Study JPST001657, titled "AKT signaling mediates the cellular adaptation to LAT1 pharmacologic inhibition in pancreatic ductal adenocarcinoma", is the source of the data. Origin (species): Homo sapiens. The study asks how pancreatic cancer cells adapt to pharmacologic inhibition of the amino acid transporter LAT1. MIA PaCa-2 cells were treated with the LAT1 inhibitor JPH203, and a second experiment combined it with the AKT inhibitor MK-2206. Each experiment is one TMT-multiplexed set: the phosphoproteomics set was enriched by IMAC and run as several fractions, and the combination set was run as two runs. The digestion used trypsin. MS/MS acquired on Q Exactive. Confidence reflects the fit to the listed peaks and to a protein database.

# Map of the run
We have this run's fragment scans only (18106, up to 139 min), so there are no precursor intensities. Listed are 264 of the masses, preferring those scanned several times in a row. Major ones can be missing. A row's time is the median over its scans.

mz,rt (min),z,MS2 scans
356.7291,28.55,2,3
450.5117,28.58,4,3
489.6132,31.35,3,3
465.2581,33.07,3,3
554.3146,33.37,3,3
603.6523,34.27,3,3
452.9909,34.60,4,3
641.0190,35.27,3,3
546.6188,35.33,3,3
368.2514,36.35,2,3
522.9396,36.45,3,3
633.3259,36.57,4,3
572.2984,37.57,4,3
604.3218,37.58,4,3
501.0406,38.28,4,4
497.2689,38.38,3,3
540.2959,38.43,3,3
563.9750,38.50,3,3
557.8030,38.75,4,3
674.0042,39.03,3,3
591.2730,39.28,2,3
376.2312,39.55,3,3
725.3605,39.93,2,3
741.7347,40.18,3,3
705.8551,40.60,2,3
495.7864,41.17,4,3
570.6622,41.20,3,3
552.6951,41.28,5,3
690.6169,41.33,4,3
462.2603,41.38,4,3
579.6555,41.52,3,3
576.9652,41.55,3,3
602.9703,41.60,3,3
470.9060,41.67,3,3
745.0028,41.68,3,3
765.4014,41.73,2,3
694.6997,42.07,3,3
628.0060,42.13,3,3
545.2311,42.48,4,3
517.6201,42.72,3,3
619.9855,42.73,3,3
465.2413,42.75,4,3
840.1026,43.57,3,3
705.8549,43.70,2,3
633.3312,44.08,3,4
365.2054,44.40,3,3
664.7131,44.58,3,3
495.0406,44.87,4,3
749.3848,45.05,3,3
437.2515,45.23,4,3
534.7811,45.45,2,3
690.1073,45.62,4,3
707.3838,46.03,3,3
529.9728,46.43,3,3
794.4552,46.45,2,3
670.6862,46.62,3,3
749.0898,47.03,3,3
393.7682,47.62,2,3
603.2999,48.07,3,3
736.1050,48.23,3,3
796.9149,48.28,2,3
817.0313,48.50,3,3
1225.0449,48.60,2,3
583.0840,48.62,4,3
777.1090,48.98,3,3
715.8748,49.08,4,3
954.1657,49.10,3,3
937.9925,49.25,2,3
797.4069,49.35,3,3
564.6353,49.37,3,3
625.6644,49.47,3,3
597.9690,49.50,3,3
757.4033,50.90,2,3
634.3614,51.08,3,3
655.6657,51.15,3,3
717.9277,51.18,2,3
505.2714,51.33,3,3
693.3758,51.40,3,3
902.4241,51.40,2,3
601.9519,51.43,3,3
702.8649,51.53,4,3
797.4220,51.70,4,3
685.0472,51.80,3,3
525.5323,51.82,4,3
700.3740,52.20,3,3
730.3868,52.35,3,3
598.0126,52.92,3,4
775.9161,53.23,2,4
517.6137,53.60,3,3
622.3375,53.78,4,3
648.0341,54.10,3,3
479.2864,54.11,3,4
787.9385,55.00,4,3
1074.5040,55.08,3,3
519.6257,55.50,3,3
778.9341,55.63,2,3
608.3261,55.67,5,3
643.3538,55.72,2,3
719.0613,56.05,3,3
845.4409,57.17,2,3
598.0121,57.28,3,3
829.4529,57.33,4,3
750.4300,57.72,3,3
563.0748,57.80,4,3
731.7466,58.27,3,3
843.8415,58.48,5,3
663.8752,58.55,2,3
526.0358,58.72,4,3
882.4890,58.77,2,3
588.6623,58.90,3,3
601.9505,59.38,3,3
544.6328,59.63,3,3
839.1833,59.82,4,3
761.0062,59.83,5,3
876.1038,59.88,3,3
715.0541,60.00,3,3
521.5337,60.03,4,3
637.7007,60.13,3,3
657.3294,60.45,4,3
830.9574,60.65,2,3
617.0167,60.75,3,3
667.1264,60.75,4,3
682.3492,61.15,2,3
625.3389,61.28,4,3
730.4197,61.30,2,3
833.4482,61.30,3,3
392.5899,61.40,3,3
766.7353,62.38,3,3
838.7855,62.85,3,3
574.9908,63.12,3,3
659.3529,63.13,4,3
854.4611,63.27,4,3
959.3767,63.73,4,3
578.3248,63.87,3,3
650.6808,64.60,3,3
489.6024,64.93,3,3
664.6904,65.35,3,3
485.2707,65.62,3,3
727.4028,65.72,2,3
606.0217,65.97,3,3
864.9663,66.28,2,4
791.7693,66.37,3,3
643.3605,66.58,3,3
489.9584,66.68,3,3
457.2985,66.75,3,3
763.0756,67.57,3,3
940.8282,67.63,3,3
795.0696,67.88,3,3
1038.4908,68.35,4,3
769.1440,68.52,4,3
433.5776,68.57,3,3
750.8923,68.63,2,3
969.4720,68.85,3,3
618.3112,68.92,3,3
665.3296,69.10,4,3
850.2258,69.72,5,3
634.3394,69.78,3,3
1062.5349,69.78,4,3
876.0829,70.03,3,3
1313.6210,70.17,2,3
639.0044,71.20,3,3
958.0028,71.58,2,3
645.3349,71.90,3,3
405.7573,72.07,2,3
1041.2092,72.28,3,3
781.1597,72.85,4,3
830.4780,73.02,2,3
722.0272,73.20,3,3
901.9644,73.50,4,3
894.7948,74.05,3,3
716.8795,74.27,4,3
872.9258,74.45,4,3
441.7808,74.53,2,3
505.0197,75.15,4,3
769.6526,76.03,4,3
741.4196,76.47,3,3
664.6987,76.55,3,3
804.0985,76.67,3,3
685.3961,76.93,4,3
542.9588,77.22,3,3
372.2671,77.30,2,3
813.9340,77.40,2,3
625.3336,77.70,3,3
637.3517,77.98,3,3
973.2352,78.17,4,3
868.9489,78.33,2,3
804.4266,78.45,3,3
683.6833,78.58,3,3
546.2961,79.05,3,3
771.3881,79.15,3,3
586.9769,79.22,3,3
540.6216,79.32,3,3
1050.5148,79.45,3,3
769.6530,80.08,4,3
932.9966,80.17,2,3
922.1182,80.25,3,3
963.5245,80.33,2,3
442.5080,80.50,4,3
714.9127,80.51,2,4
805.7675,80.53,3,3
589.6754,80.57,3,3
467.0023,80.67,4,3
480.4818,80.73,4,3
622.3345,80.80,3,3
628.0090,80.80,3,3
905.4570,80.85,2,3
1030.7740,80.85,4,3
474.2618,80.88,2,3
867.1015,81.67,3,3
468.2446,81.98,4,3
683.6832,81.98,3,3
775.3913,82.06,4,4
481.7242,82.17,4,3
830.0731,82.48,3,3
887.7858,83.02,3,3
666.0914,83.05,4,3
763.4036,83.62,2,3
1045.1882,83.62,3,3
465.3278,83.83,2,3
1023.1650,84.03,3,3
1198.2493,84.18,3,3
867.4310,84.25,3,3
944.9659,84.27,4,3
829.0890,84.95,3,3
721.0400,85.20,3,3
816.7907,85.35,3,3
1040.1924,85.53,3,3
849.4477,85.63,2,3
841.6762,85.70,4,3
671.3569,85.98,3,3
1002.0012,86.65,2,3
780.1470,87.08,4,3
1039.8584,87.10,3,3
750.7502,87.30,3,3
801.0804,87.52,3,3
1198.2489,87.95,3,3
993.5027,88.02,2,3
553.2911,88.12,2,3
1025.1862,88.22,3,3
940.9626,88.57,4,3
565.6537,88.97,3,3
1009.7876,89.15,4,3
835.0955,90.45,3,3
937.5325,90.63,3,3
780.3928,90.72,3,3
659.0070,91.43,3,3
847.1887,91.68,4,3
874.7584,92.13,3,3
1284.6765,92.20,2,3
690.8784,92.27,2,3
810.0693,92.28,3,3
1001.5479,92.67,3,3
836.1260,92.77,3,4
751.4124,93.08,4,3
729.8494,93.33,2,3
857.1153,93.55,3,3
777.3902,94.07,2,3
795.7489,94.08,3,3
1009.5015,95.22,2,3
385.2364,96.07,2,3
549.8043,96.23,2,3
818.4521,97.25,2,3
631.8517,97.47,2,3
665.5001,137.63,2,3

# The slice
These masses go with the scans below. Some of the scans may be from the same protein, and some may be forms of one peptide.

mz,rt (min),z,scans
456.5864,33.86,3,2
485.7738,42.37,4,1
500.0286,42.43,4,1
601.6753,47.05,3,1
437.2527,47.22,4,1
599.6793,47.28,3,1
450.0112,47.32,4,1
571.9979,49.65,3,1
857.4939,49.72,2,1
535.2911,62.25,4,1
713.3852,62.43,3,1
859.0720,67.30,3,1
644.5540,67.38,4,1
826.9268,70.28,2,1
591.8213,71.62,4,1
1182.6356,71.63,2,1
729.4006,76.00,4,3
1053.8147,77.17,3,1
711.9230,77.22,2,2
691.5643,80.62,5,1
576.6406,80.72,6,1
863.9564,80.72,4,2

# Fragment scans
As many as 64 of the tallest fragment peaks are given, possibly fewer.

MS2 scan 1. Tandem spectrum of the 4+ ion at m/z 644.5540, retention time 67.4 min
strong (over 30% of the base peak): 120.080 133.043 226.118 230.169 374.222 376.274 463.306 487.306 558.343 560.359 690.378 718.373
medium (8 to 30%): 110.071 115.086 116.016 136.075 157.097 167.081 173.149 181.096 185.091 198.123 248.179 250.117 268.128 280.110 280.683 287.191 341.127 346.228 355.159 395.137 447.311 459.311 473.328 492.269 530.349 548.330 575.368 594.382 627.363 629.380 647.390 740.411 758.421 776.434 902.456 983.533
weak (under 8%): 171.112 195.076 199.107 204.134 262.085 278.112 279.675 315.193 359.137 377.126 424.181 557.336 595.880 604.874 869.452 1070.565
Candidate peptides: {"[TMT6plex]-GSLAC[Carbamidomethyl]PSPTC[Carbamidomethyl]FSPQES[Phospho]PSK[TMT6plex]": 0.55, "[TMT6plex]-GSLAC[Carbamidomethyl]PSPTC[Carbamidomethyl]FS[Phospho]PQESPSK[TMT6plex]": 0.40}
Localization is not certain.
Protein: G protein-regulated inducer of neurite outgrowth 1 (GPRIN1, Q7Z2K8)
Assignments (top candidate): immonium F at 120.08; immonium C(cam) at 133.04; int. PS-CO at 157.10; int. PS-H2O at 167.08; int. PT-CO at 171.11; int. PT-H2O at 181.10; int. PS at 185.09; int. PQ-CO at 198.12; int. PT at 199.11; int. PQ at 226.12; whole tag at 230.17; int. TC[Carbamidomethyl] at 262.09; y3^2+ at 280.68; b1 at 287.19; y4-H3PO4^2+ at 315.19; int. PTC[Carbamidomethyl]-H2O at 341.13; a2 at 346.23; int. PQE at 355.16; int. PTC[Carbamidomethyl] at 359.14; b2 at 374.22; y1 at 376.27; int. C[Carbamidomethyl]FS-H2O at 377.13; int. C[Carbamidomethyl]FS at 395.14; a3 at 459.31; y2 at 463.31; b3 at 487.31; y7-H3PO4^2+ at 492.27; a4 at 530.35; b4 at 558.34; y3 at 560.36; y4-H3PO4 at 629.38; a5 at 690.38; b5 at 718.37; y5-H3PO4 at 758.42; b7 at 902.46; y7-H3PO4 at 983.53; y8-H3PO4 at 1070.57

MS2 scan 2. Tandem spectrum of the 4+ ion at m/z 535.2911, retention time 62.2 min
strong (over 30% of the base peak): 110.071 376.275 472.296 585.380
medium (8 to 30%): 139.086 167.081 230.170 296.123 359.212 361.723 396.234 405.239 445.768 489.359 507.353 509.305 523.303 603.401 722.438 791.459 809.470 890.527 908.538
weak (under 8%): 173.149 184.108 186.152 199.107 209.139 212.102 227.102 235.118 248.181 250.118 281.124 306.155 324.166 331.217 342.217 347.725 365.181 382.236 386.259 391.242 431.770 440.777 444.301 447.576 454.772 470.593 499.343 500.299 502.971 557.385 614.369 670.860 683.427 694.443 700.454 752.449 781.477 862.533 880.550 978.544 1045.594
Candidate peptides: {"[TMT6plex]-ELLHSVHPES[Phospho]PNLK[TMT6plex]": 0.99}
Protein: Phosphatidylinositol-3,5-bisphosphate 3-phosphatase MTMR6 (MTMR6, Q9Y217)
Assignments: immonium H at 110.07; int. PN-CO at 184.11; int. PE-CO at 199.11; int. PN at 212.10; int. PE at 227.10; whole tag at 230.17; int. HP at 235.12; int. HSV-H2O at 306.16; int. HSV at 324.17; a1 at 331.22; y4-NH3^2+ at 342.22; b1 at 359.21; b4^2+ at 361.72; y1 at 376.28; b5-H2O^2+ at 396.23; b5^2+ at 405.24; a2 at 444.30; b6-H2O^2+ at 445.77; b6^2+ at 454.77; b2 at 472.30; y2 at 489.36; b7^2+ at 523.30; a3 at 557.39; b3 at 585.38; y3 at 603.40; b10-H3PO4^2+ at 670.86; y4-NH3 at 683.43; a4 at 694.44; y4 at 700.45; b4 at 722.44; a5 at 781.48; b5-H2O at 791.46; b5 at 809.47; b6-H2O at 890.53; b6 at 908.54; b7 at 1045.59

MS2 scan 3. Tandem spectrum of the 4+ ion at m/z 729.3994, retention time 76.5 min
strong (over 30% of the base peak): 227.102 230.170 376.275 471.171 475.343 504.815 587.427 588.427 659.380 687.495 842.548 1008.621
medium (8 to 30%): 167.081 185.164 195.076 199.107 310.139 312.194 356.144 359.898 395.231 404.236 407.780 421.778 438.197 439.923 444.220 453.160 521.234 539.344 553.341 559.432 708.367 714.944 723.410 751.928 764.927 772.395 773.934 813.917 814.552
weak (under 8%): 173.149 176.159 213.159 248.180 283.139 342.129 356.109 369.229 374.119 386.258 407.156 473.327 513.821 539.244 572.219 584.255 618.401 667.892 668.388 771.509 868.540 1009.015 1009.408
Candidate peptides: {"[TMT6plex]-K[TMT6plex]PSAPS[Phospho]PPDQTPEEDLVIVK[TMT6plex]": 0.99}
Protein: Zinc finger protein with KRAB and SCAN domains 8 (ZKSCAN8, Q15776)
Assignments: int. LV-CO at 185.16; int. TP at 199.11; int. LV at 213.16; int. PE at 227.10; whole tag at 230.17; int. PPD at 310.14; int. EED-H2O at 356.11; int. PEE at 356.14; int. EED at 374.12; y1 at 376.28; b3^2+ at 386.26; b4^2+ at 421.78; int. PPDQ at 438.20; int. PEED at 471.17; y2 at 475.34; b6-H3PO4^2+ at 504.82; y7-H2O^2+ at 513.82; int. PPDQT at 539.24; b7-H3PO4^2+ at 553.34; a1 at 559.43; int. PEEDL at 584.26; b1 at 587.43; y3 at 588.43; b9-H3PO4^2+ at 659.38; y4 at 687.50; b9^2+ at 708.37; b10-H3PO4^2+ at 723.41; b3 at 771.51; b10^2+ at 772.40; b11-H3PO4^2+ at 773.93; b11-H2O^2+ at 813.92; a4 at 814.55; b4 at 842.55; b6-H3PO4 at 1008.62; b15-H3PO4^2+ at 1009.02

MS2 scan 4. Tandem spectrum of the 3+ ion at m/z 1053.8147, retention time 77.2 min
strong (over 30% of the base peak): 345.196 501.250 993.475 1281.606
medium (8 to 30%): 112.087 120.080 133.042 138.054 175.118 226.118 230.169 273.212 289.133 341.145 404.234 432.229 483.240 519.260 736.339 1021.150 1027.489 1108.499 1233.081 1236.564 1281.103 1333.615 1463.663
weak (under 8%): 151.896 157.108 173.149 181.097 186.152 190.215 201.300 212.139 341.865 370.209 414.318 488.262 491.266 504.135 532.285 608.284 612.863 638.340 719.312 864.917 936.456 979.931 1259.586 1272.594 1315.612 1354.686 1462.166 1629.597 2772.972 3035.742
Candidate peptides: {"[TMT6plex]-DSS[Phospho]PPGPRPTAFFC[Carbamidomethyl]PQDGSLGAGSSAMR": 0.75, "[TMT6plex]-DSSPPGPRPT[Phospho]AFFC[Carbamidomethyl]PQDGSLGAGSSAMR": 0.10}
Localization is not certain.
Protein: G protein-regulated inducer of neurite outgrowth 1 (GPRIN1, Q7Z2K8)
Assignments (top candidate): immonium R-NH3 at 112.09; immonium F at 120.08; immonium C(cam) at 133.04; y1-H2O at 157.11; y1 at 175.12; int. PQ at 226.12; whole tag at 230.17; y2-NH3 at 289.13; int. PQD at 341.15; b1 at 345.20; a2 at 404.23; b2 at 432.23; b3-H3PO4 at 501.25; y6 at 608.28; y8-NH3 at 719.31; y8 at 736.34; b14-H3PO4^2+ at 864.92; y10 at 936.46; y11 at 993.48; parent-H3PO4^3+ at 1021.15; y12 at 1108.50; y13 at 1236.56; y25-NH3^2+ at 1272.59; y25^2+ at 1281.10; y25^2+ isotope at 1281.61; y14-H2O at 1315.61; y14 at 1333.62

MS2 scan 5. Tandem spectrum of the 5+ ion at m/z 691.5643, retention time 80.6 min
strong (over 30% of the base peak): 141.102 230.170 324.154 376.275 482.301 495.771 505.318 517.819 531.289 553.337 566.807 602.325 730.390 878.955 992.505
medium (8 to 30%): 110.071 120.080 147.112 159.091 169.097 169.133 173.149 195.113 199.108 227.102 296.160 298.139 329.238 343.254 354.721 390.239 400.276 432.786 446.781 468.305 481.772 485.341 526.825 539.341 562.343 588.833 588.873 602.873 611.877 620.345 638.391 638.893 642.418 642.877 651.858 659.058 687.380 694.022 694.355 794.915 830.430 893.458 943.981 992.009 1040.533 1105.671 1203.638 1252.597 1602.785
Candidate peptides: {"[TMT6plex]-VRPGS[Phospho]ALAAAVAPPEPAEPVRDVSWDEK[TMT6plex] at M+1": 0.99}
Protein: G protein-regulated inducer of neurite outgrowth 1 (GPRIN1, Q7Z2K8)
Assignments: int. AP-CO at 141.10; immonium W at 159.09; int. AP at 169.10; int. PP at 195.11; int. PE-CO at 199.11; int. PE at 227.10; whole tag at 230.17; int. EPA at 298.14; int. PPE at 324.15; b1 at 329.24; b5-H3PO4^2+ at 354.72; y1 at 376.28; b6-H3PO4^2+ at 390.24; b7-H3PO4^2+ at 446.78; b8-H3PO4^2+ at 482.30; b2 at 485.34; b7^2+ at 495.77; y2 at 505.32; b9-H3PO4^2+ at 517.82; b8^2+ at 531.29; b10-H3PO4^2+ at 553.34; b9^2+ at 566.81; b10^2+ at 602.33; b11-H3PO4^2+ at 602.87; y3 at 620.35; b12-H3PO4^2+ at 638.39; b12-H3PO4^2+ isotope at 638.89; b11^2+ at 651.86; b12^2+ at 687.38; y16^3+ at 694.02; y16^3+ isotope at 694.36; y10^2+ at 730.39; y11^2+ at 794.92; y12^2+ at 830.43; y13^2+ at 878.96; y5 at 893.46; y15^2+ at 992.01; y15^2+ isotope at 992.51; y16^2+ at 1040.53; b10-H3PO4 at 1105.67; b10 at 1203.64

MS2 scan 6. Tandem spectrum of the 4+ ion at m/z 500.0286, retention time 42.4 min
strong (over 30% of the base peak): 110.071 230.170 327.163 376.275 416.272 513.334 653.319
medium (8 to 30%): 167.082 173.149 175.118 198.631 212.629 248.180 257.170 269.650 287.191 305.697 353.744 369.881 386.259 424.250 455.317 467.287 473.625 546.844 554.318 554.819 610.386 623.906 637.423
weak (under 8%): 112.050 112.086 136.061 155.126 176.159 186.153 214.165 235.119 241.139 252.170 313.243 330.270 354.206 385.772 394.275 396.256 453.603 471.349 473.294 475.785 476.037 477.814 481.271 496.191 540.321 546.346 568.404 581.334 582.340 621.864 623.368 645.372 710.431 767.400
Candidate peptides: {"[TMT6plex]-GHGGDPK[TMT6plex]LS[Phospho]PHK[TMT6plex]": 0.99}
Protein: Immortalization up-regulated protein (IMUP, Q9GZP8)
Assignments: immonium H at 110.07; b2^2+ at 212.63; whole tag at 230.17; int. PH at 235.12; b3^2+ at 241.14; y2^2+ at 257.17; b4^2+ at 269.65; b1 at 287.19; y3^2+ at 305.70; b5^2+ at 327.16; b7^3+ at 369.88; y1 at 376.28; a2 at 396.26; b2 at 424.25; int. PK[TMT6plex] at 455.32; int. K[TMT6plex]L at 471.35; b3 at 481.27; y2 at 513.33; b7^2+ at 554.32; b7^2+ isotope at 554.82; int. PK[TMT6plex]L at 568.40; y3 at 610.39; y7-H3PO4^2+ at 623.91; b9-H3PO4^2+ at 645.37; b5 at 653.32

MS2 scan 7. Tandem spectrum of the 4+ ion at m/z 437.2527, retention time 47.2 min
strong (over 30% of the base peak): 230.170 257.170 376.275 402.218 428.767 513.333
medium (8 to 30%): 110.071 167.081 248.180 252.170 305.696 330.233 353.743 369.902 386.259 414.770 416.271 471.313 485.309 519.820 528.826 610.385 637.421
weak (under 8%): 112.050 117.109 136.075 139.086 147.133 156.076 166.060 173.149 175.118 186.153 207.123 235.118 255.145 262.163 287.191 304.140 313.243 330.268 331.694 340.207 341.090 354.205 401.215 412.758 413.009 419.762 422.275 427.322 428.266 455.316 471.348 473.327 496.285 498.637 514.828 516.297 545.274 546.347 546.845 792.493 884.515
Compared with scan 6, this peptide measures about 251.10 Da lighter. Shared peaks include scan 6's b1, y1, y2, y2^2+, y3 and y3^2+. Shifted by that mass, divided by the ion's charge: scan 6's b5 to 402.22 (b2 here), b7^2+ to 428.77 (b4^2+ here).
Candidate peptides: {"[TMT6plex]-GDPK[TMT6plex]LS[Phospho]PHK[TMT6plex]": 0.99}
Protein: Immortalization up-regulated protein (IMUP, Q9GZP8)
Assignments: immonium H at 110.07; int. PH-CO at 207.12; whole tag at 230.17; int. PH at 235.12; y2^2+ at 257.17; b1 at 287.19; y3^2+ at 305.70; y4-H3PO4^2+ at 340.21; y1 at 376.28; b2 at 402.22; parent-H3PO4^4+ at 412.76; parent-H3PO4^4+ isotope at 413.01; b4-H2O^2+ at 419.76; int. PK[TMT6plex]-CO at 427.32; b4^2+ at 428.77; int. PK[TMT6plex] at 455.32; int. K[TMT6plex]L at 471.35; b5^2+ at 485.31; y2 at 513.33; b6-H3PO4^2+ at 519.82; y3 at 610.39; y5-H3PO4 at 792.49

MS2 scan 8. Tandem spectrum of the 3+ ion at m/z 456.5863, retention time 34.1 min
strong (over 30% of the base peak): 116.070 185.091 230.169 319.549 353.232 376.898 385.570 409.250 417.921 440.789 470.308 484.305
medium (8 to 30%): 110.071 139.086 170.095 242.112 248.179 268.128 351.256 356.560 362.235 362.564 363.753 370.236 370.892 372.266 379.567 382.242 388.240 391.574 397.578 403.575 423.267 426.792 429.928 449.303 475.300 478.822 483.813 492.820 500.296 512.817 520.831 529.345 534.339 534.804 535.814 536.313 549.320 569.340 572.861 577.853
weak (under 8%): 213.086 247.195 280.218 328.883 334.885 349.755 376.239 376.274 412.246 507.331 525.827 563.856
Candidate peptides: {"[TMT6plex]-K[TMT6plex]RPGSTS[Phospho]P": 0.50, "[TMT6plex]-K[TMT6plex]RPGST[Phospho]SP": 0.30, "[TMT6plex]-K[TMT6plex]RPGS[Phospho]TSP": 0.15}
Localization is not certain.
Protein: WD repeat-containing protein 74 (WDR74, Q6RFH5)
Assignments (top candidate): y1 at 116.07; y2-H3PO4 at 185.09; whole tag at 230.17; b2-NH3^2+ at 363.75; b2^2+ at 372.27; b4-NH3^2+ at 440.79; b4^2+ at 449.30; b5-H2O^2+ at 483.81; b5-NH3^2+ at 484.31; b5^2+ at 492.82; b6-H2O^2+ at 534.34; b7-H3PO4^2+ at 577.85

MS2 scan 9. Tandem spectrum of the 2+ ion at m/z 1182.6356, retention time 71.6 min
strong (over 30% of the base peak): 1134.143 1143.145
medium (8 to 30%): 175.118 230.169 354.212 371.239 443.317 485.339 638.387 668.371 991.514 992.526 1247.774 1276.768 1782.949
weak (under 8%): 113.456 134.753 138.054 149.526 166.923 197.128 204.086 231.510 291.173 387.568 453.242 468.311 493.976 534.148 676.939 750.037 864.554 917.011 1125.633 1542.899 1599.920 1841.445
Candidate peptides: {"[TMT6plex]-VRPGS[Phospho]ALAAAVAPPEPAEPVR": 0.90}
Protein: G protein-regulated inducer of neurite outgrowth 1 (GPRIN1, Q7Z2K8)
Assignments: y1 at 175.12; whole tag at 230.17; y3-NH3 at 354.21; y3 at 371.24; b2-NH3 at 468.31; b2 at 485.34; b12-H3PO4^2+ at 638.39; y6 at 668.37; y9 at 991.51; y9 isotope at 992.53

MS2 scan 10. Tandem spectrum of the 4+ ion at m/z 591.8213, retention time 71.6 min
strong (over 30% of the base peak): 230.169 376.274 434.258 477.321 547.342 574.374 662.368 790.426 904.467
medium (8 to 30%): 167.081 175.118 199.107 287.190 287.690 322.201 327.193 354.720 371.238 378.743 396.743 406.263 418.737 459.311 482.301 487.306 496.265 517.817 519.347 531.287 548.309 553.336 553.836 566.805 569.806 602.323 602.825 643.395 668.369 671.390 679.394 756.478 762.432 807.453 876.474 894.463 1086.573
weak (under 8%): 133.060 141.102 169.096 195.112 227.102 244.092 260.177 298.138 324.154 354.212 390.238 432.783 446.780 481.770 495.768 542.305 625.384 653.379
Same neutral mass as scan 9, at another charge and at about the same time. Shared peaks include that scan's y1, y3 and y6.
Candidate peptides: {"[TMT6plex]-VRPGS[Phospho]ALAAAVAPPEPAEPVR": 0.99}
Protein: G protein-regulated inducer of neurite outgrowth 1 (GPRIN1, Q7Z2K8)
Assignments: y1 at 175.12; whole tag at 230.17; y3-NH3 at 354.21; b5-H3PO4^2+ at 354.72; y3 at 371.24; b6-H3PO4^2+ at 390.24; b7-H3PO4^2+ at 446.78; b8-H3PO4^2+ at 482.30; b7^2+ at 495.77; y9^2+ at 496.27; b9-H3PO4^2+ at 517.82; b8^2+ at 531.29; b10-H3PO4^2+ at 553.34; b10-H3PO4^2+ isotope at 553.84; b9^2+ at 566.81; b10^2+ at 602.32; b10^2+ isotope at 602.83; y6 at 668.37; y8 at 894.46; b20-H2O^2+ at 1086.57

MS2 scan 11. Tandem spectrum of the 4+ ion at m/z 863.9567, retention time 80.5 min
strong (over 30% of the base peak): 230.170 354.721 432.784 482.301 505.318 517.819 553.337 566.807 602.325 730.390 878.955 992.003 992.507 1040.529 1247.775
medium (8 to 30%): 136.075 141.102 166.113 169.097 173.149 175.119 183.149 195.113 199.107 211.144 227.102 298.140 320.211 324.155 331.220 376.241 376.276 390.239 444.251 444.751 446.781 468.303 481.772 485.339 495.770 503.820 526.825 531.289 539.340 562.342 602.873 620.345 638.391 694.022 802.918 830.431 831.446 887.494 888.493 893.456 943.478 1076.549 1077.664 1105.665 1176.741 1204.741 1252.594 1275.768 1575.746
Compared with scan 10, the neutral mass is about 1088.54 Da heavier. Shared peaks include scan 10's b7^2+, b8^2+, b9^2+ and b10^2+. Moved by the same mass, divided by the ion's charge: scan 10's y9^2+ to 1040.53 (y16^2+ here).
Candidate peptides: {"[TMT6plex]-VRPGS[Phospho]ALAAAVAPPEPAEPVRDVSWDEK[TMT6plex]": 0.99}
Protein: G protein-regulated inducer of neurite outgrowth 1 (GPRIN1, Q7Z2K8)
Assignments: int. AP-CO at 141.10; int. AP at 169.10; int. PP at 195.11; int. PE-CO at 199.11; int. PE at 227.10; whole tag at 230.17; int. EPA at 298.14; b4^2+ at 320.21; int. PPE at 324.16; b5-H3PO4^2+ at 354.72; y1 at 376.28; b6-H3PO4^2+ at 390.24; b7-H3PO4^2+ at 446.78; b8-H3PO4^2+ at 482.30; b2 at 485.34; b7^2+ at 495.77; y2 at 505.32; b9-H3PO4^2+ at 517.82; b8^2+ at 531.29; b10-H3PO4^2+ at 553.34; b9^2+ at 566.81; b10^2+ at 602.33; b11-H3PO4^2+ at 602.87; y3 at 620.35; b12-H3PO4^2+ at 638.39; y16^3+ at 694.02; y10^2+ at 730.39; y12^2+ at 830.43; y13^2+ at 878.96; y5 at 893.46; y14^2+ at 943.48; y15^2+ at 992.00; y15^2+ isotope at 992.51; y16^2+ at 1040.53; b10-H3PO4 at 1105.67; b11-H3PO4 at 1204.74; b12-H3PO4 at 1275.77

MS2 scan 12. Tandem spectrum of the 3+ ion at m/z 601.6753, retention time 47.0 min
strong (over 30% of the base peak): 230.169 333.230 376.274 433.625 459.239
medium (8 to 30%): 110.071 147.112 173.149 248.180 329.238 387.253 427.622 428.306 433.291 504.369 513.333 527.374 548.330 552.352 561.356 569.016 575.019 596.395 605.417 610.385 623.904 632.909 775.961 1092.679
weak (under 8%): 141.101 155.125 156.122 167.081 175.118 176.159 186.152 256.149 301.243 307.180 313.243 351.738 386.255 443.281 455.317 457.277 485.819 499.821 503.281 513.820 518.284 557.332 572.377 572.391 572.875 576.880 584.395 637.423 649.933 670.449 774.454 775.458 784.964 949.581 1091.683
Against scan 7, the neutral mass is about 57.02 Da heavier. The peaks in common include that scan's y1, y2 and y3. Moved by the same mass, divided by the ion's charge: scan 7's b2 to 459.24 (b3 here), b4^2+ to 457.28 (b5^2+ here), b5^2+ to 513.82 (b6^2+ here).
Candidate peptides: {"[TMT6plex]-GGDPK[TMT6plex]LS[Phospho]PHK[TMT6plex]": 0.99}
Protein: Immortalization up-regulated protein (IMUP, Q9GZP8)
Assignments: immonium H at 110.07; whole tag at 230.17; y1 at 376.27; b5^2+ at 457.28; b3 at 459.24; y2 at 513.33; b6^2+ at 513.82; b7-H3PO4^2+ at 548.33; parent-H3PO4^3+ at 569.02; y3 at 610.39; y7-H3PO4^2+ at 623.90

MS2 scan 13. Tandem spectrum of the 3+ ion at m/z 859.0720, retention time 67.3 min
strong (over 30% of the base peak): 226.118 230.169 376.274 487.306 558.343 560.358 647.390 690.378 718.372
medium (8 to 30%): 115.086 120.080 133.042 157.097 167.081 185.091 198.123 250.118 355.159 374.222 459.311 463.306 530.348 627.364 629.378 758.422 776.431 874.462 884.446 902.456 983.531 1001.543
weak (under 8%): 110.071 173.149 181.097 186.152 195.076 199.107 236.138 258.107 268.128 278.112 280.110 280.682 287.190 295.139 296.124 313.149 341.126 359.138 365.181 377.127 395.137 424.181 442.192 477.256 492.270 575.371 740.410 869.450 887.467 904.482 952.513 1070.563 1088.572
Candidate peptides: {"[TMT6plex]-GSLAC[Carbamidomethyl]PSPTC[Carbamidomethyl]FS[Phospho]PQESPSK[TMT6plex]": 0.45, "[TMT6plex]-GSLAC[Carbamidomethyl]PSPT[Phospho]C[Carbamidomethyl]FSPQESPSK[TMT6plex]": 0.40, "[TMT6plex]-GSLAC[Carbamidomethyl]PS[Phospho]PTC[Carbamidomethyl]FSPQESPSK[TMT6plex]": 0.15}
Localization is not certain.
Protein: G protein-regulated inducer of neurite outgrowth 1 (GPRIN1, Q7Z2K8)
Assignments (top candidate): immonium F at 120.08; immonium C(cam) at 133.04; int. PS-CO at 157.10; int. PS-H2O at 167.08; int. PT-H2O at 181.10; int. PS at 185.09; int. PQ-CO at 198.12; int. PT at 199.11; int. PQ at 226.12; whole tag at 230.17; int. QE at 258.11; y3^2+ at 280.68; b1 at 287.19; int. PTC[Carbamidomethyl]-H2O at 341.13; int. PQE at 355.16; int. PTC[Carbamidomethyl] at 359.14; b2 at 374.22; y1 at 376.27; int. PQES at 442.19; a3 at 459.31; y2 at 463.31; b3 at 487.31; y7-H2O^2+ at 492.27; a4 at 530.35; b4 at 558.34; y3 at 560.36; y4-H2O at 629.38; y4 at 647.39; a5 at 690.38; b5 at 718.37; y5-H2O at 758.42; y5 at 776.43; a7 at 874.46; b7-H2O at 884.45; y6-NH3 at 887.47; b7 at 902.46; y6 at 904.48; y7-H2O at 983.53; y7 at 1001.54; y8-H3PO4 at 1070.56

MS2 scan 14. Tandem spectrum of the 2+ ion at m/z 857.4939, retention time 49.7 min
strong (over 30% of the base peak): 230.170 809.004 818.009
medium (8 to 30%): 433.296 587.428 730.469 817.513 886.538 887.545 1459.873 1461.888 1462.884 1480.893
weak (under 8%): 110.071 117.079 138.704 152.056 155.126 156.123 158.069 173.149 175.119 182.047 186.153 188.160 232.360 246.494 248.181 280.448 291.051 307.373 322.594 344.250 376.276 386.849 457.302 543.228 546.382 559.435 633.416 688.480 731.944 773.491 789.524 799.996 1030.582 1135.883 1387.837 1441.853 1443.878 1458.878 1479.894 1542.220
Candidate peptides: {"[TMT6plex]-K[TMT6plex]TES[Phospho]PSLGK[TMT6plex]": 0.98}
Protein: G protein-regulated inducer of neurite outgrowth 1 (GPRIN1, Q7Z2K8)
Assignments: whole tag at 230.17; y1 at 376.28; y2 at 433.30; y3 at 546.38; a1 at 559.44; b1 at 587.43; y4 at 633.42; b2 at 688.48; y5 at 730.47; a3 at 789.52; b3 at 817.51; b4-H3PO4 at 886.54

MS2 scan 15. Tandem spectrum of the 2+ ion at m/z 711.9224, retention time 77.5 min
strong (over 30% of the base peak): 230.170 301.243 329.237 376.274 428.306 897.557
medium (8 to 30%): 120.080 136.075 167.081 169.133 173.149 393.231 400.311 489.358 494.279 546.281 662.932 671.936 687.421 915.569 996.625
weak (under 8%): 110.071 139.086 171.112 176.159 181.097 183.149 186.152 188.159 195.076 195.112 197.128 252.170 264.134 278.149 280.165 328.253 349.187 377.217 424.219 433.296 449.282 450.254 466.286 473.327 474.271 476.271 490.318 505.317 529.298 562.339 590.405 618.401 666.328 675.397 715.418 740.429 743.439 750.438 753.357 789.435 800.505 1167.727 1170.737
Candidate peptides: {"[TMT6plex]-VVPLS[Phospho]LEK[TMT6plex]": 0.99}
Protein: G protein-regulated inducer of neurite outgrowth 1 (GPRIN1, Q7Z2K8)
Assignments: int. VP-CO at 169.13; int. VP at 197.13; whole tag at 230.17; a1 at 301.24; b1 at 329.24; y1 at 376.27; a2 at 400.31; b2 at 428.31; y6-H3PO4^2+ at 449.28; y2 at 505.32; y3 at 618.40; parent-H3PO4^2+ at 662.93; y4-H3PO4 at 687.42; y5-H3PO4 at 800.51; y6-H3PO4 at 897.56; y7-H3PO4 at 996.63

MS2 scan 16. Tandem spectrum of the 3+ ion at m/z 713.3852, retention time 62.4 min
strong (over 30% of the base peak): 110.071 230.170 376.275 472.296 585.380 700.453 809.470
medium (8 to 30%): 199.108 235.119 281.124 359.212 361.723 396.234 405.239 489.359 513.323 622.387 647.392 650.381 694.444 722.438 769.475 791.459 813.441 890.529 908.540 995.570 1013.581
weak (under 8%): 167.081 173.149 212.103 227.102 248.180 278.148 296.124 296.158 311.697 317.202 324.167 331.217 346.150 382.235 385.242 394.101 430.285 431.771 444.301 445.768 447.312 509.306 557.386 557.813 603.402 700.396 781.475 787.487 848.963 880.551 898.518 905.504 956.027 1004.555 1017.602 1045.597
The same neutral mass as scan 2, in a different charge state and at about the same time. Shared peaks include that scan's b5, b5^2+, b6, b7, y1, y2, y3 and y4.
Candidate peptides: {"[TMT6plex]-ELLHSVHPES[Phospho]PNLK[TMT6plex]": 0.99}
Protein: Phosphatidylinositol-3,5-bisphosphate 3-phosphatase MTMR6 (MTMR6, Q9Y217)
Assignments: immonium H at 110.07; int. PE-CO at 199.11; int. PN at 212.10; int. PE at 227.10; whole tag at 230.17; int. HP at 235.12; int. HSV at 324.17; a1 at 331.22; b1 at 359.21; b4^2+ at 361.72; y1 at 376.28; y5-H3PO4^2+ at 385.24; int. PES[Phospho] at 394.10; b5-H2O^2+ at 396.23; b5^2+ at 405.24; a2 at 444.30; b6-H2O^2+ at 445.77; b2 at 472.30; y2 at 489.36; a3 at 557.39; b3 at 585.38; y3 at 603.40; a4 at 694.44; y4 at 700.45; b4 at 722.44; y5-H3PO4 at 769.48; a5 at 781.48; b5-H2O at 791.46; b5 at 809.47; b6-H2O at 890.53; y6-H3PO4 at 898.52; b6 at 908.54; y7-H3PO4 at 995.57; a7 at 1017.60; b7 at 1045.60

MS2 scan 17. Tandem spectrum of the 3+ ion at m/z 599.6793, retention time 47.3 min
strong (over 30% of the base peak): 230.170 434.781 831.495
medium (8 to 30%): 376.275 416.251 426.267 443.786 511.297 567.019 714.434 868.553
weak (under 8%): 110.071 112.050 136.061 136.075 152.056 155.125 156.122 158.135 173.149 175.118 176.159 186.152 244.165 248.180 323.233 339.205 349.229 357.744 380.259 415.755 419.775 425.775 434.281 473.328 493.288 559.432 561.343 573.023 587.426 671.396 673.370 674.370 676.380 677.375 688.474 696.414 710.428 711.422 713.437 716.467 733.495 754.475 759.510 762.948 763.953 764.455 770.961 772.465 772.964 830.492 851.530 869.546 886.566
Candidate peptides: {"[TMT6plex]-K[TMT6plex]EDPGS[Phospho]LRK[TMT6plex]": 0.99}
Protein: G protein-regulated inducer of neurite outgrowth 1 (GPRIN1, Q7Z2K8)
Assignments: whole tag at 230.17; y3^2+ at 323.23; y4-H3PO4^2+ at 357.74; y1 at 376.28; b3^2+ at 416.25; y6-H3PO4^2+ at 434.78; b5^2+ at 493.29; a1 at 559.43; parent-H3PO4^3+ at 567.02; b1 at 587.43; a2 at 688.47; b2 at 716.47; b3 at 831.50; y6-H3PO4 at 868.55

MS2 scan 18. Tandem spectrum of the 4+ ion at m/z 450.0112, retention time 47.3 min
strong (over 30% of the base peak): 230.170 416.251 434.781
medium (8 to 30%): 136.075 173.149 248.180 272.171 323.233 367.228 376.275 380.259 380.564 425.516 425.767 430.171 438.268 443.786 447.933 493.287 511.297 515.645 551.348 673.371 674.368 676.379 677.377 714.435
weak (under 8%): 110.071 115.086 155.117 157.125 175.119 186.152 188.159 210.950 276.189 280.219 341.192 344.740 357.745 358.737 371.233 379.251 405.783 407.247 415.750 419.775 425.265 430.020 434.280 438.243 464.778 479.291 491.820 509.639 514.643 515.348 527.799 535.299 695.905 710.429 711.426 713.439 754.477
The same neutral mass as scan 17, in a different charge state and at about the same time. Recurring here: that scan's b3^2+, b5^2+, y1 and y3^2+.
Candidate peptides: {"[TMT6plex]-K[TMT6plex]EDPGS[Phospho]LRK[TMT6plex]": 0.99}
Protein: G protein-regulated inducer of neurite outgrowth 1 (GPRIN1, Q7Z2K8)
Assignments: whole tag at 230.17; y3^2+ at 323.23; y4-H3PO4^2+ at 357.75; b2^2+ at 358.74; y1 at 376.28; b3-H2O^2+ at 407.25; b3^2+ at 416.25; parent-H3PO4^4+ at 425.52; parent-H3PO4^4+ isotope at 425.77; y6-H3PO4^2+ at 434.78; b4^2+ at 464.78; b5^2+ at 493.29; y2-NH3 at 515.35; b6-H3PO4^2+ at 527.80

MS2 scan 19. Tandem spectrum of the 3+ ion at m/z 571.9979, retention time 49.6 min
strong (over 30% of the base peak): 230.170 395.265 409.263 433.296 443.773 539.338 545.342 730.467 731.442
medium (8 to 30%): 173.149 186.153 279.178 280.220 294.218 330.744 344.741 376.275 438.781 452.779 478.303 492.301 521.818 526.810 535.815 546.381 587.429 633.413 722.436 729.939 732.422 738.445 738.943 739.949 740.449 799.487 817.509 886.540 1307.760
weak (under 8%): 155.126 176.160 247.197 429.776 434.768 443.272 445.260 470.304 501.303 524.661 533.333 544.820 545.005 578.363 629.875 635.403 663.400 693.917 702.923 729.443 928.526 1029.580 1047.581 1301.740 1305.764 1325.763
Same neutral mass as scan 14, in a different charge state and at about the same time. Recurring here: that scan's b1, y1, y2, y3, y4 and y5.
Candidate peptides: {"[TMT6plex]-K[TMT6plex]TES[Phospho]PSLGK[TMT6plex]": 0.99}
Protein: G protein-regulated inducer of neurite outgrowth 1 (GPRIN1, Q7Z2K8)
Assignments: whole tag at 230.17; b1^2+ at 294.22; b2^2+ at 344.74; y1 at 376.28; b3^2+ at 409.26; y2 at 433.30; b4-H3PO4^2+ at 443.77; b5-H3PO4^2+ at 492.30; b6-H3PO4^2+ at 535.82; parent-H3PO4^3+ at 539.34; y3 at 546.38; b1 at 587.43; y4 at 633.41; y5 at 730.47; y6-H3PO4 at 799.49; b4-H3PO4 at 886.54; y7-H3PO4 at 928.53; y8-H3PO4 at 1029.58

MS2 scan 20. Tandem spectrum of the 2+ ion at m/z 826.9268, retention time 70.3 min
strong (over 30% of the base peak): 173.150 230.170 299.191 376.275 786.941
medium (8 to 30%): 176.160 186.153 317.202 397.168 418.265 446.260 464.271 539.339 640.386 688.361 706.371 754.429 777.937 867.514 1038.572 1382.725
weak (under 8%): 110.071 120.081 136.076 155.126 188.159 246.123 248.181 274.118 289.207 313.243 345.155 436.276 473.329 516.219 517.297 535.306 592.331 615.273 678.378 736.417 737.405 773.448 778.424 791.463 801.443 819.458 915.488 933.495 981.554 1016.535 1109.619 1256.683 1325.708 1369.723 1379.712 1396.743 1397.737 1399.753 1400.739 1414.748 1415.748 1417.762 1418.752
Candidate peptides: {"[TMT6plex]-S[Phospho]FAGNLNTYK[TMT6plex]": 0.99}
Protein: ATP-dependent 6-phosphofructokinase, platelet type (PFKP, Q01813)
Assignments: immonium F at 120.08; immonium Y at 136.08; whole tag at 230.17; y1 at 376.28; b1 at 397.17; b2-H3PO4 at 446.26; b3-H3PO4 at 517.30; y2 at 539.34; b3 at 615.27; y3 at 640.39; b5-H3PO4 at 688.36; y4-H2O at 736.42; y4-NH3 at 737.41; y4 at 754.43; parent-H3PO4^2+ at 777.94; b6-H3PO4 at 801.44; y5 at 867.51; b7-H3PO4 at 915.49; y6 at 981.55; b8-H3PO4 at 1016.54; y7 at 1038.57; y8 at 1109.62; y9 at 1256.68

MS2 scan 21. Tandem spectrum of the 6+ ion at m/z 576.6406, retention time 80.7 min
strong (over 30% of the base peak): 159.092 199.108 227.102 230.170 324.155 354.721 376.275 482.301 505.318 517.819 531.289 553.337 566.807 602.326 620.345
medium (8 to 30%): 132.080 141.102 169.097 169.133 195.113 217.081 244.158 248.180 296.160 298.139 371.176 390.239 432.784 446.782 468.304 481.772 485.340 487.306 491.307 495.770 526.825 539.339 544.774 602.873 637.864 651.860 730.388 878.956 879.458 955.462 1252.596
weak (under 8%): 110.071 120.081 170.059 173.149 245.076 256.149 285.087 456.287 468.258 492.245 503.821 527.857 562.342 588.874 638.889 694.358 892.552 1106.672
Candidate peptides: {"[TMT6plex]-VRPGS[Phospho]ALAAAVAPPEPAEPVRDVSWDEK[TMT6plex] at M+2": 0.90}
Protein: G protein-regulated inducer of neurite outgrowth 1 (GPRIN1, Q7Z2K8)
Assignments: int. AP-CO at 141.10; immonium W at 159.09; int. AP at 169.10; int. PP at 195.11; int. PE-CO at 199.11; int. DE-CO at 217.08; int. PE at 227.10; whole tag at 230.17; y2-H2O^2+ at 244.16; int. DE at 245.08; int. EPA at 298.14; int. PPE at 324.16; b5-H3PO4^2+ at 354.72; y1 at 376.28; b6-H3PO4^2+ at 390.24; b7-H3PO4^2+ at 446.78; int. PVRD at 468.26; b8-H3PO4^2+ at 482.30; b2 at 485.34; y2-H2O at 487.31; int. PPEPA at 492.25; b7^2+ at 495.77; y2 at 505.32; b9-H3PO4^2+ at 517.82; b8^2+ at 531.29; b10-H3PO4^2+ at 553.34; b9^2+ at 566.81; b10^2+ at 602.33; b11-H3PO4^2+ at 602.87; y3 at 620.35; b11^2+ at 651.86; y10^2+ at 730.39; y13^2+ at 878.96; y13^2+ isotope at 879.46; b7-H3PO4 at 892.55

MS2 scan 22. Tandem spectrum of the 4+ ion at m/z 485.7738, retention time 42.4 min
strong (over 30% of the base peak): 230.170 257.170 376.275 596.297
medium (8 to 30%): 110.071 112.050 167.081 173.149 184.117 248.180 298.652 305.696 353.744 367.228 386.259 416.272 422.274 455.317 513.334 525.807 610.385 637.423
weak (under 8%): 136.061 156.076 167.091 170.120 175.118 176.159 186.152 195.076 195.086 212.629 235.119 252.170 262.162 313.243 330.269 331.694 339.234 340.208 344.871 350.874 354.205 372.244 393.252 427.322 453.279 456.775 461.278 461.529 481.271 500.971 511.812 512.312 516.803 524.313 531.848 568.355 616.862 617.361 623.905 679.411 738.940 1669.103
Relative to scan 6, the neutral mass is about 57.02 Da lighter. Shared peaks include scan 6's y1, y2, y2^2+, y3 and y3^2+. Shifted by that mass, divided by the ion's charge: that scan's b2 to 367.23 (b1 here), b2^2+ to 184.12 (b1^2+ here), b3^2+ to 212.63 (b2^2+ here), b5 to 596.30 (b4 here), b5^2+ to 298.65 (b4^2+ here).
Candidate peptides: {"[TMT6plex]-HGGDPK[TMT6plex]LS[Phospho]PHK[TMT6plex]": 0.99}
Protein: Immortalization up-regulated protein (IMUP, Q9GZP8)
Assignments: immonium H at 110.07; b1^2+ at 184.12; b2^2+ at 212.63; whole tag at 230.17; int. PH at 235.12; y2^2+ at 257.17; b4^2+ at 298.65; y3^2+ at 305.70; a1 at 339.23; y4-H3PO4^2+ at 340.21; b6^3+ at 350.87; b1 at 367.23; y1 at 376.28; int. PK[TMT6plex]-CO at 427.32; a3 at 453.28; int. PK[TMT6plex] at 455.32; parent-H3PO4^4+ at 461.28; parent-H3PO4^4+ isotope at 461.53; b3 at 481.27; y2 at 513.33; b6-H2O^2+ at 516.80; b6^2+ at 525.81; b4 at 596.30; y3 at 610.39; b8-H3PO4^2+ at 616.86; b8-H3PO4^2+ isotope at 617.36; y7-H3PO4^2+ at 623.91; y4-H3PO4 at 679.41

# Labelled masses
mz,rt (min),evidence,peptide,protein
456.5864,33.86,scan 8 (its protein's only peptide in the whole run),[TMT6plex]-K[TMT6plex]RPGSTS[Phospho]P (site uncertain),WDR74 (rests on one peptide)
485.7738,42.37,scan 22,[TMT6plex]-HGGDPK[TMT6plex]LS[Phospho]PHK[TMT6plex],IMUP
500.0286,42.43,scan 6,[TMT6plex]-GHGGDPK[TMT6plex]LS[Phospho]PHK[TMT6plex],IMUP
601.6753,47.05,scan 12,[TMT6plex]-GGDPK[TMT6plex]LS[Phospho]PHK[TMT6plex],IMUP
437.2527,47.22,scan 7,[TMT6plex]-GDPK[TMT6plex]LS[Phospho]PHK[TMT6plex],IMUP
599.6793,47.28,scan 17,[TMT6plex]-K[TMT6plex]EDPGS[Phospho]LRK[TMT6plex],GPRIN1
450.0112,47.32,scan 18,[TMT6plex]-K[TMT6plex]EDPGS[Phospho]LRK[TMT6plex],GPRIN1
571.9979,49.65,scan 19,[TMT6plex]-K[TMT6plex]TES[Phospho]PSLGK[TMT6plex],GPRIN1
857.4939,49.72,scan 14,[TMT6plex]-K[TMT6plex]TES[Phospho]PSLGK[TMT6plex],GPRIN1
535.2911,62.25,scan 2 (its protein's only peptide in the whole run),[TMT6plex]-ELLHSVHPES[Phospho]PNLK[TMT6plex],MTMR6 (rests on one peptide)
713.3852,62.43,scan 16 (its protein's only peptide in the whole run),[TMT6plex]-ELLHSVHPES[Phospho]PNLK[TMT6plex],MTMR6 (rests on one peptide)
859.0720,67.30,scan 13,[TMT6plex]-GSLAC[Carbamidomethyl]PSPTC[Carbamidomethyl]FS[Phospho]PQESPSK[TMT6plex] (site uncertain),GPRIN1
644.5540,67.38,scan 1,[TMT6plex]-GSLAC[Carbamidomethyl]PSPTC[Carbamidomethyl]FSPQES[Phospho]PSK[TMT6plex] (site uncertain),GPRIN1
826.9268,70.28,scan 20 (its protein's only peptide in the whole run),[TMT6plex]-S[Phospho]FAGNLNTYK[TMT6plex],PFKP (rests on one peptide)
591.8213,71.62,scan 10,[TMT6plex]-VRPGS[Phospho]ALAAAVAPPEPAEPVR,GPRIN1
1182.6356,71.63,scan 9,[TMT6plex]-VRPGS[Phospho]ALAAAVAPPEPAEPVR,GPRIN1
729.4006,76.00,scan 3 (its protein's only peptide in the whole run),[TMT6plex]-K[TMT6plex]PSAPS[Phospho]PPDQTPEEDLVIVK[TMT6plex],ZKSCAN8 (rests on one peptide)
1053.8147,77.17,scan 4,[TMT6plex]-DSS[Phospho]PPGPRPTAFFC[Carbamidomethyl]PQDGSLGAGSSAMR (site uncertain),GPRIN1
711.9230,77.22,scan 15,[TMT6plex]-VVPLS[Phospho]LEK[TMT6plex],GPRIN1
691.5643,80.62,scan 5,[TMT6plex]-VRPGS[Phospho]ALAAAVAPPEPAEPVRDVSWDEK[TMT6plex] at M+1,GPRIN1
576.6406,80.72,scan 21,[TMT6plex]-VRPGS[Phospho]ALAAAVAPPEPAEPVRDVSWDEK[TMT6plex] at M+2,GPRIN1
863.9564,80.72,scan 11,[TMT6plex]-VRPGS[Phospho]ALAAAVAPPEPAEPVRDVSWDEK[TMT6plex],GPRIN1

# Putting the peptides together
- Scans 1, 4, 5, 9, 10, 11, 13, 14, 15, 17, 18, 19 and 21: 7 peptides of G protein-regulated inducer of neurite outgrowth 1 (GPRIN1, Q7Z2K8). These scans cover residues 16-43, 89-107, 232-240, 701-717 and 891-918 of its 1008 residues.
- Scans 6, 7, 12 and 22: 4 peptides of Immortalization up-regulated protein (IMUP, Q9GZP8). These scans cover residues 21-32 of its 106 residues.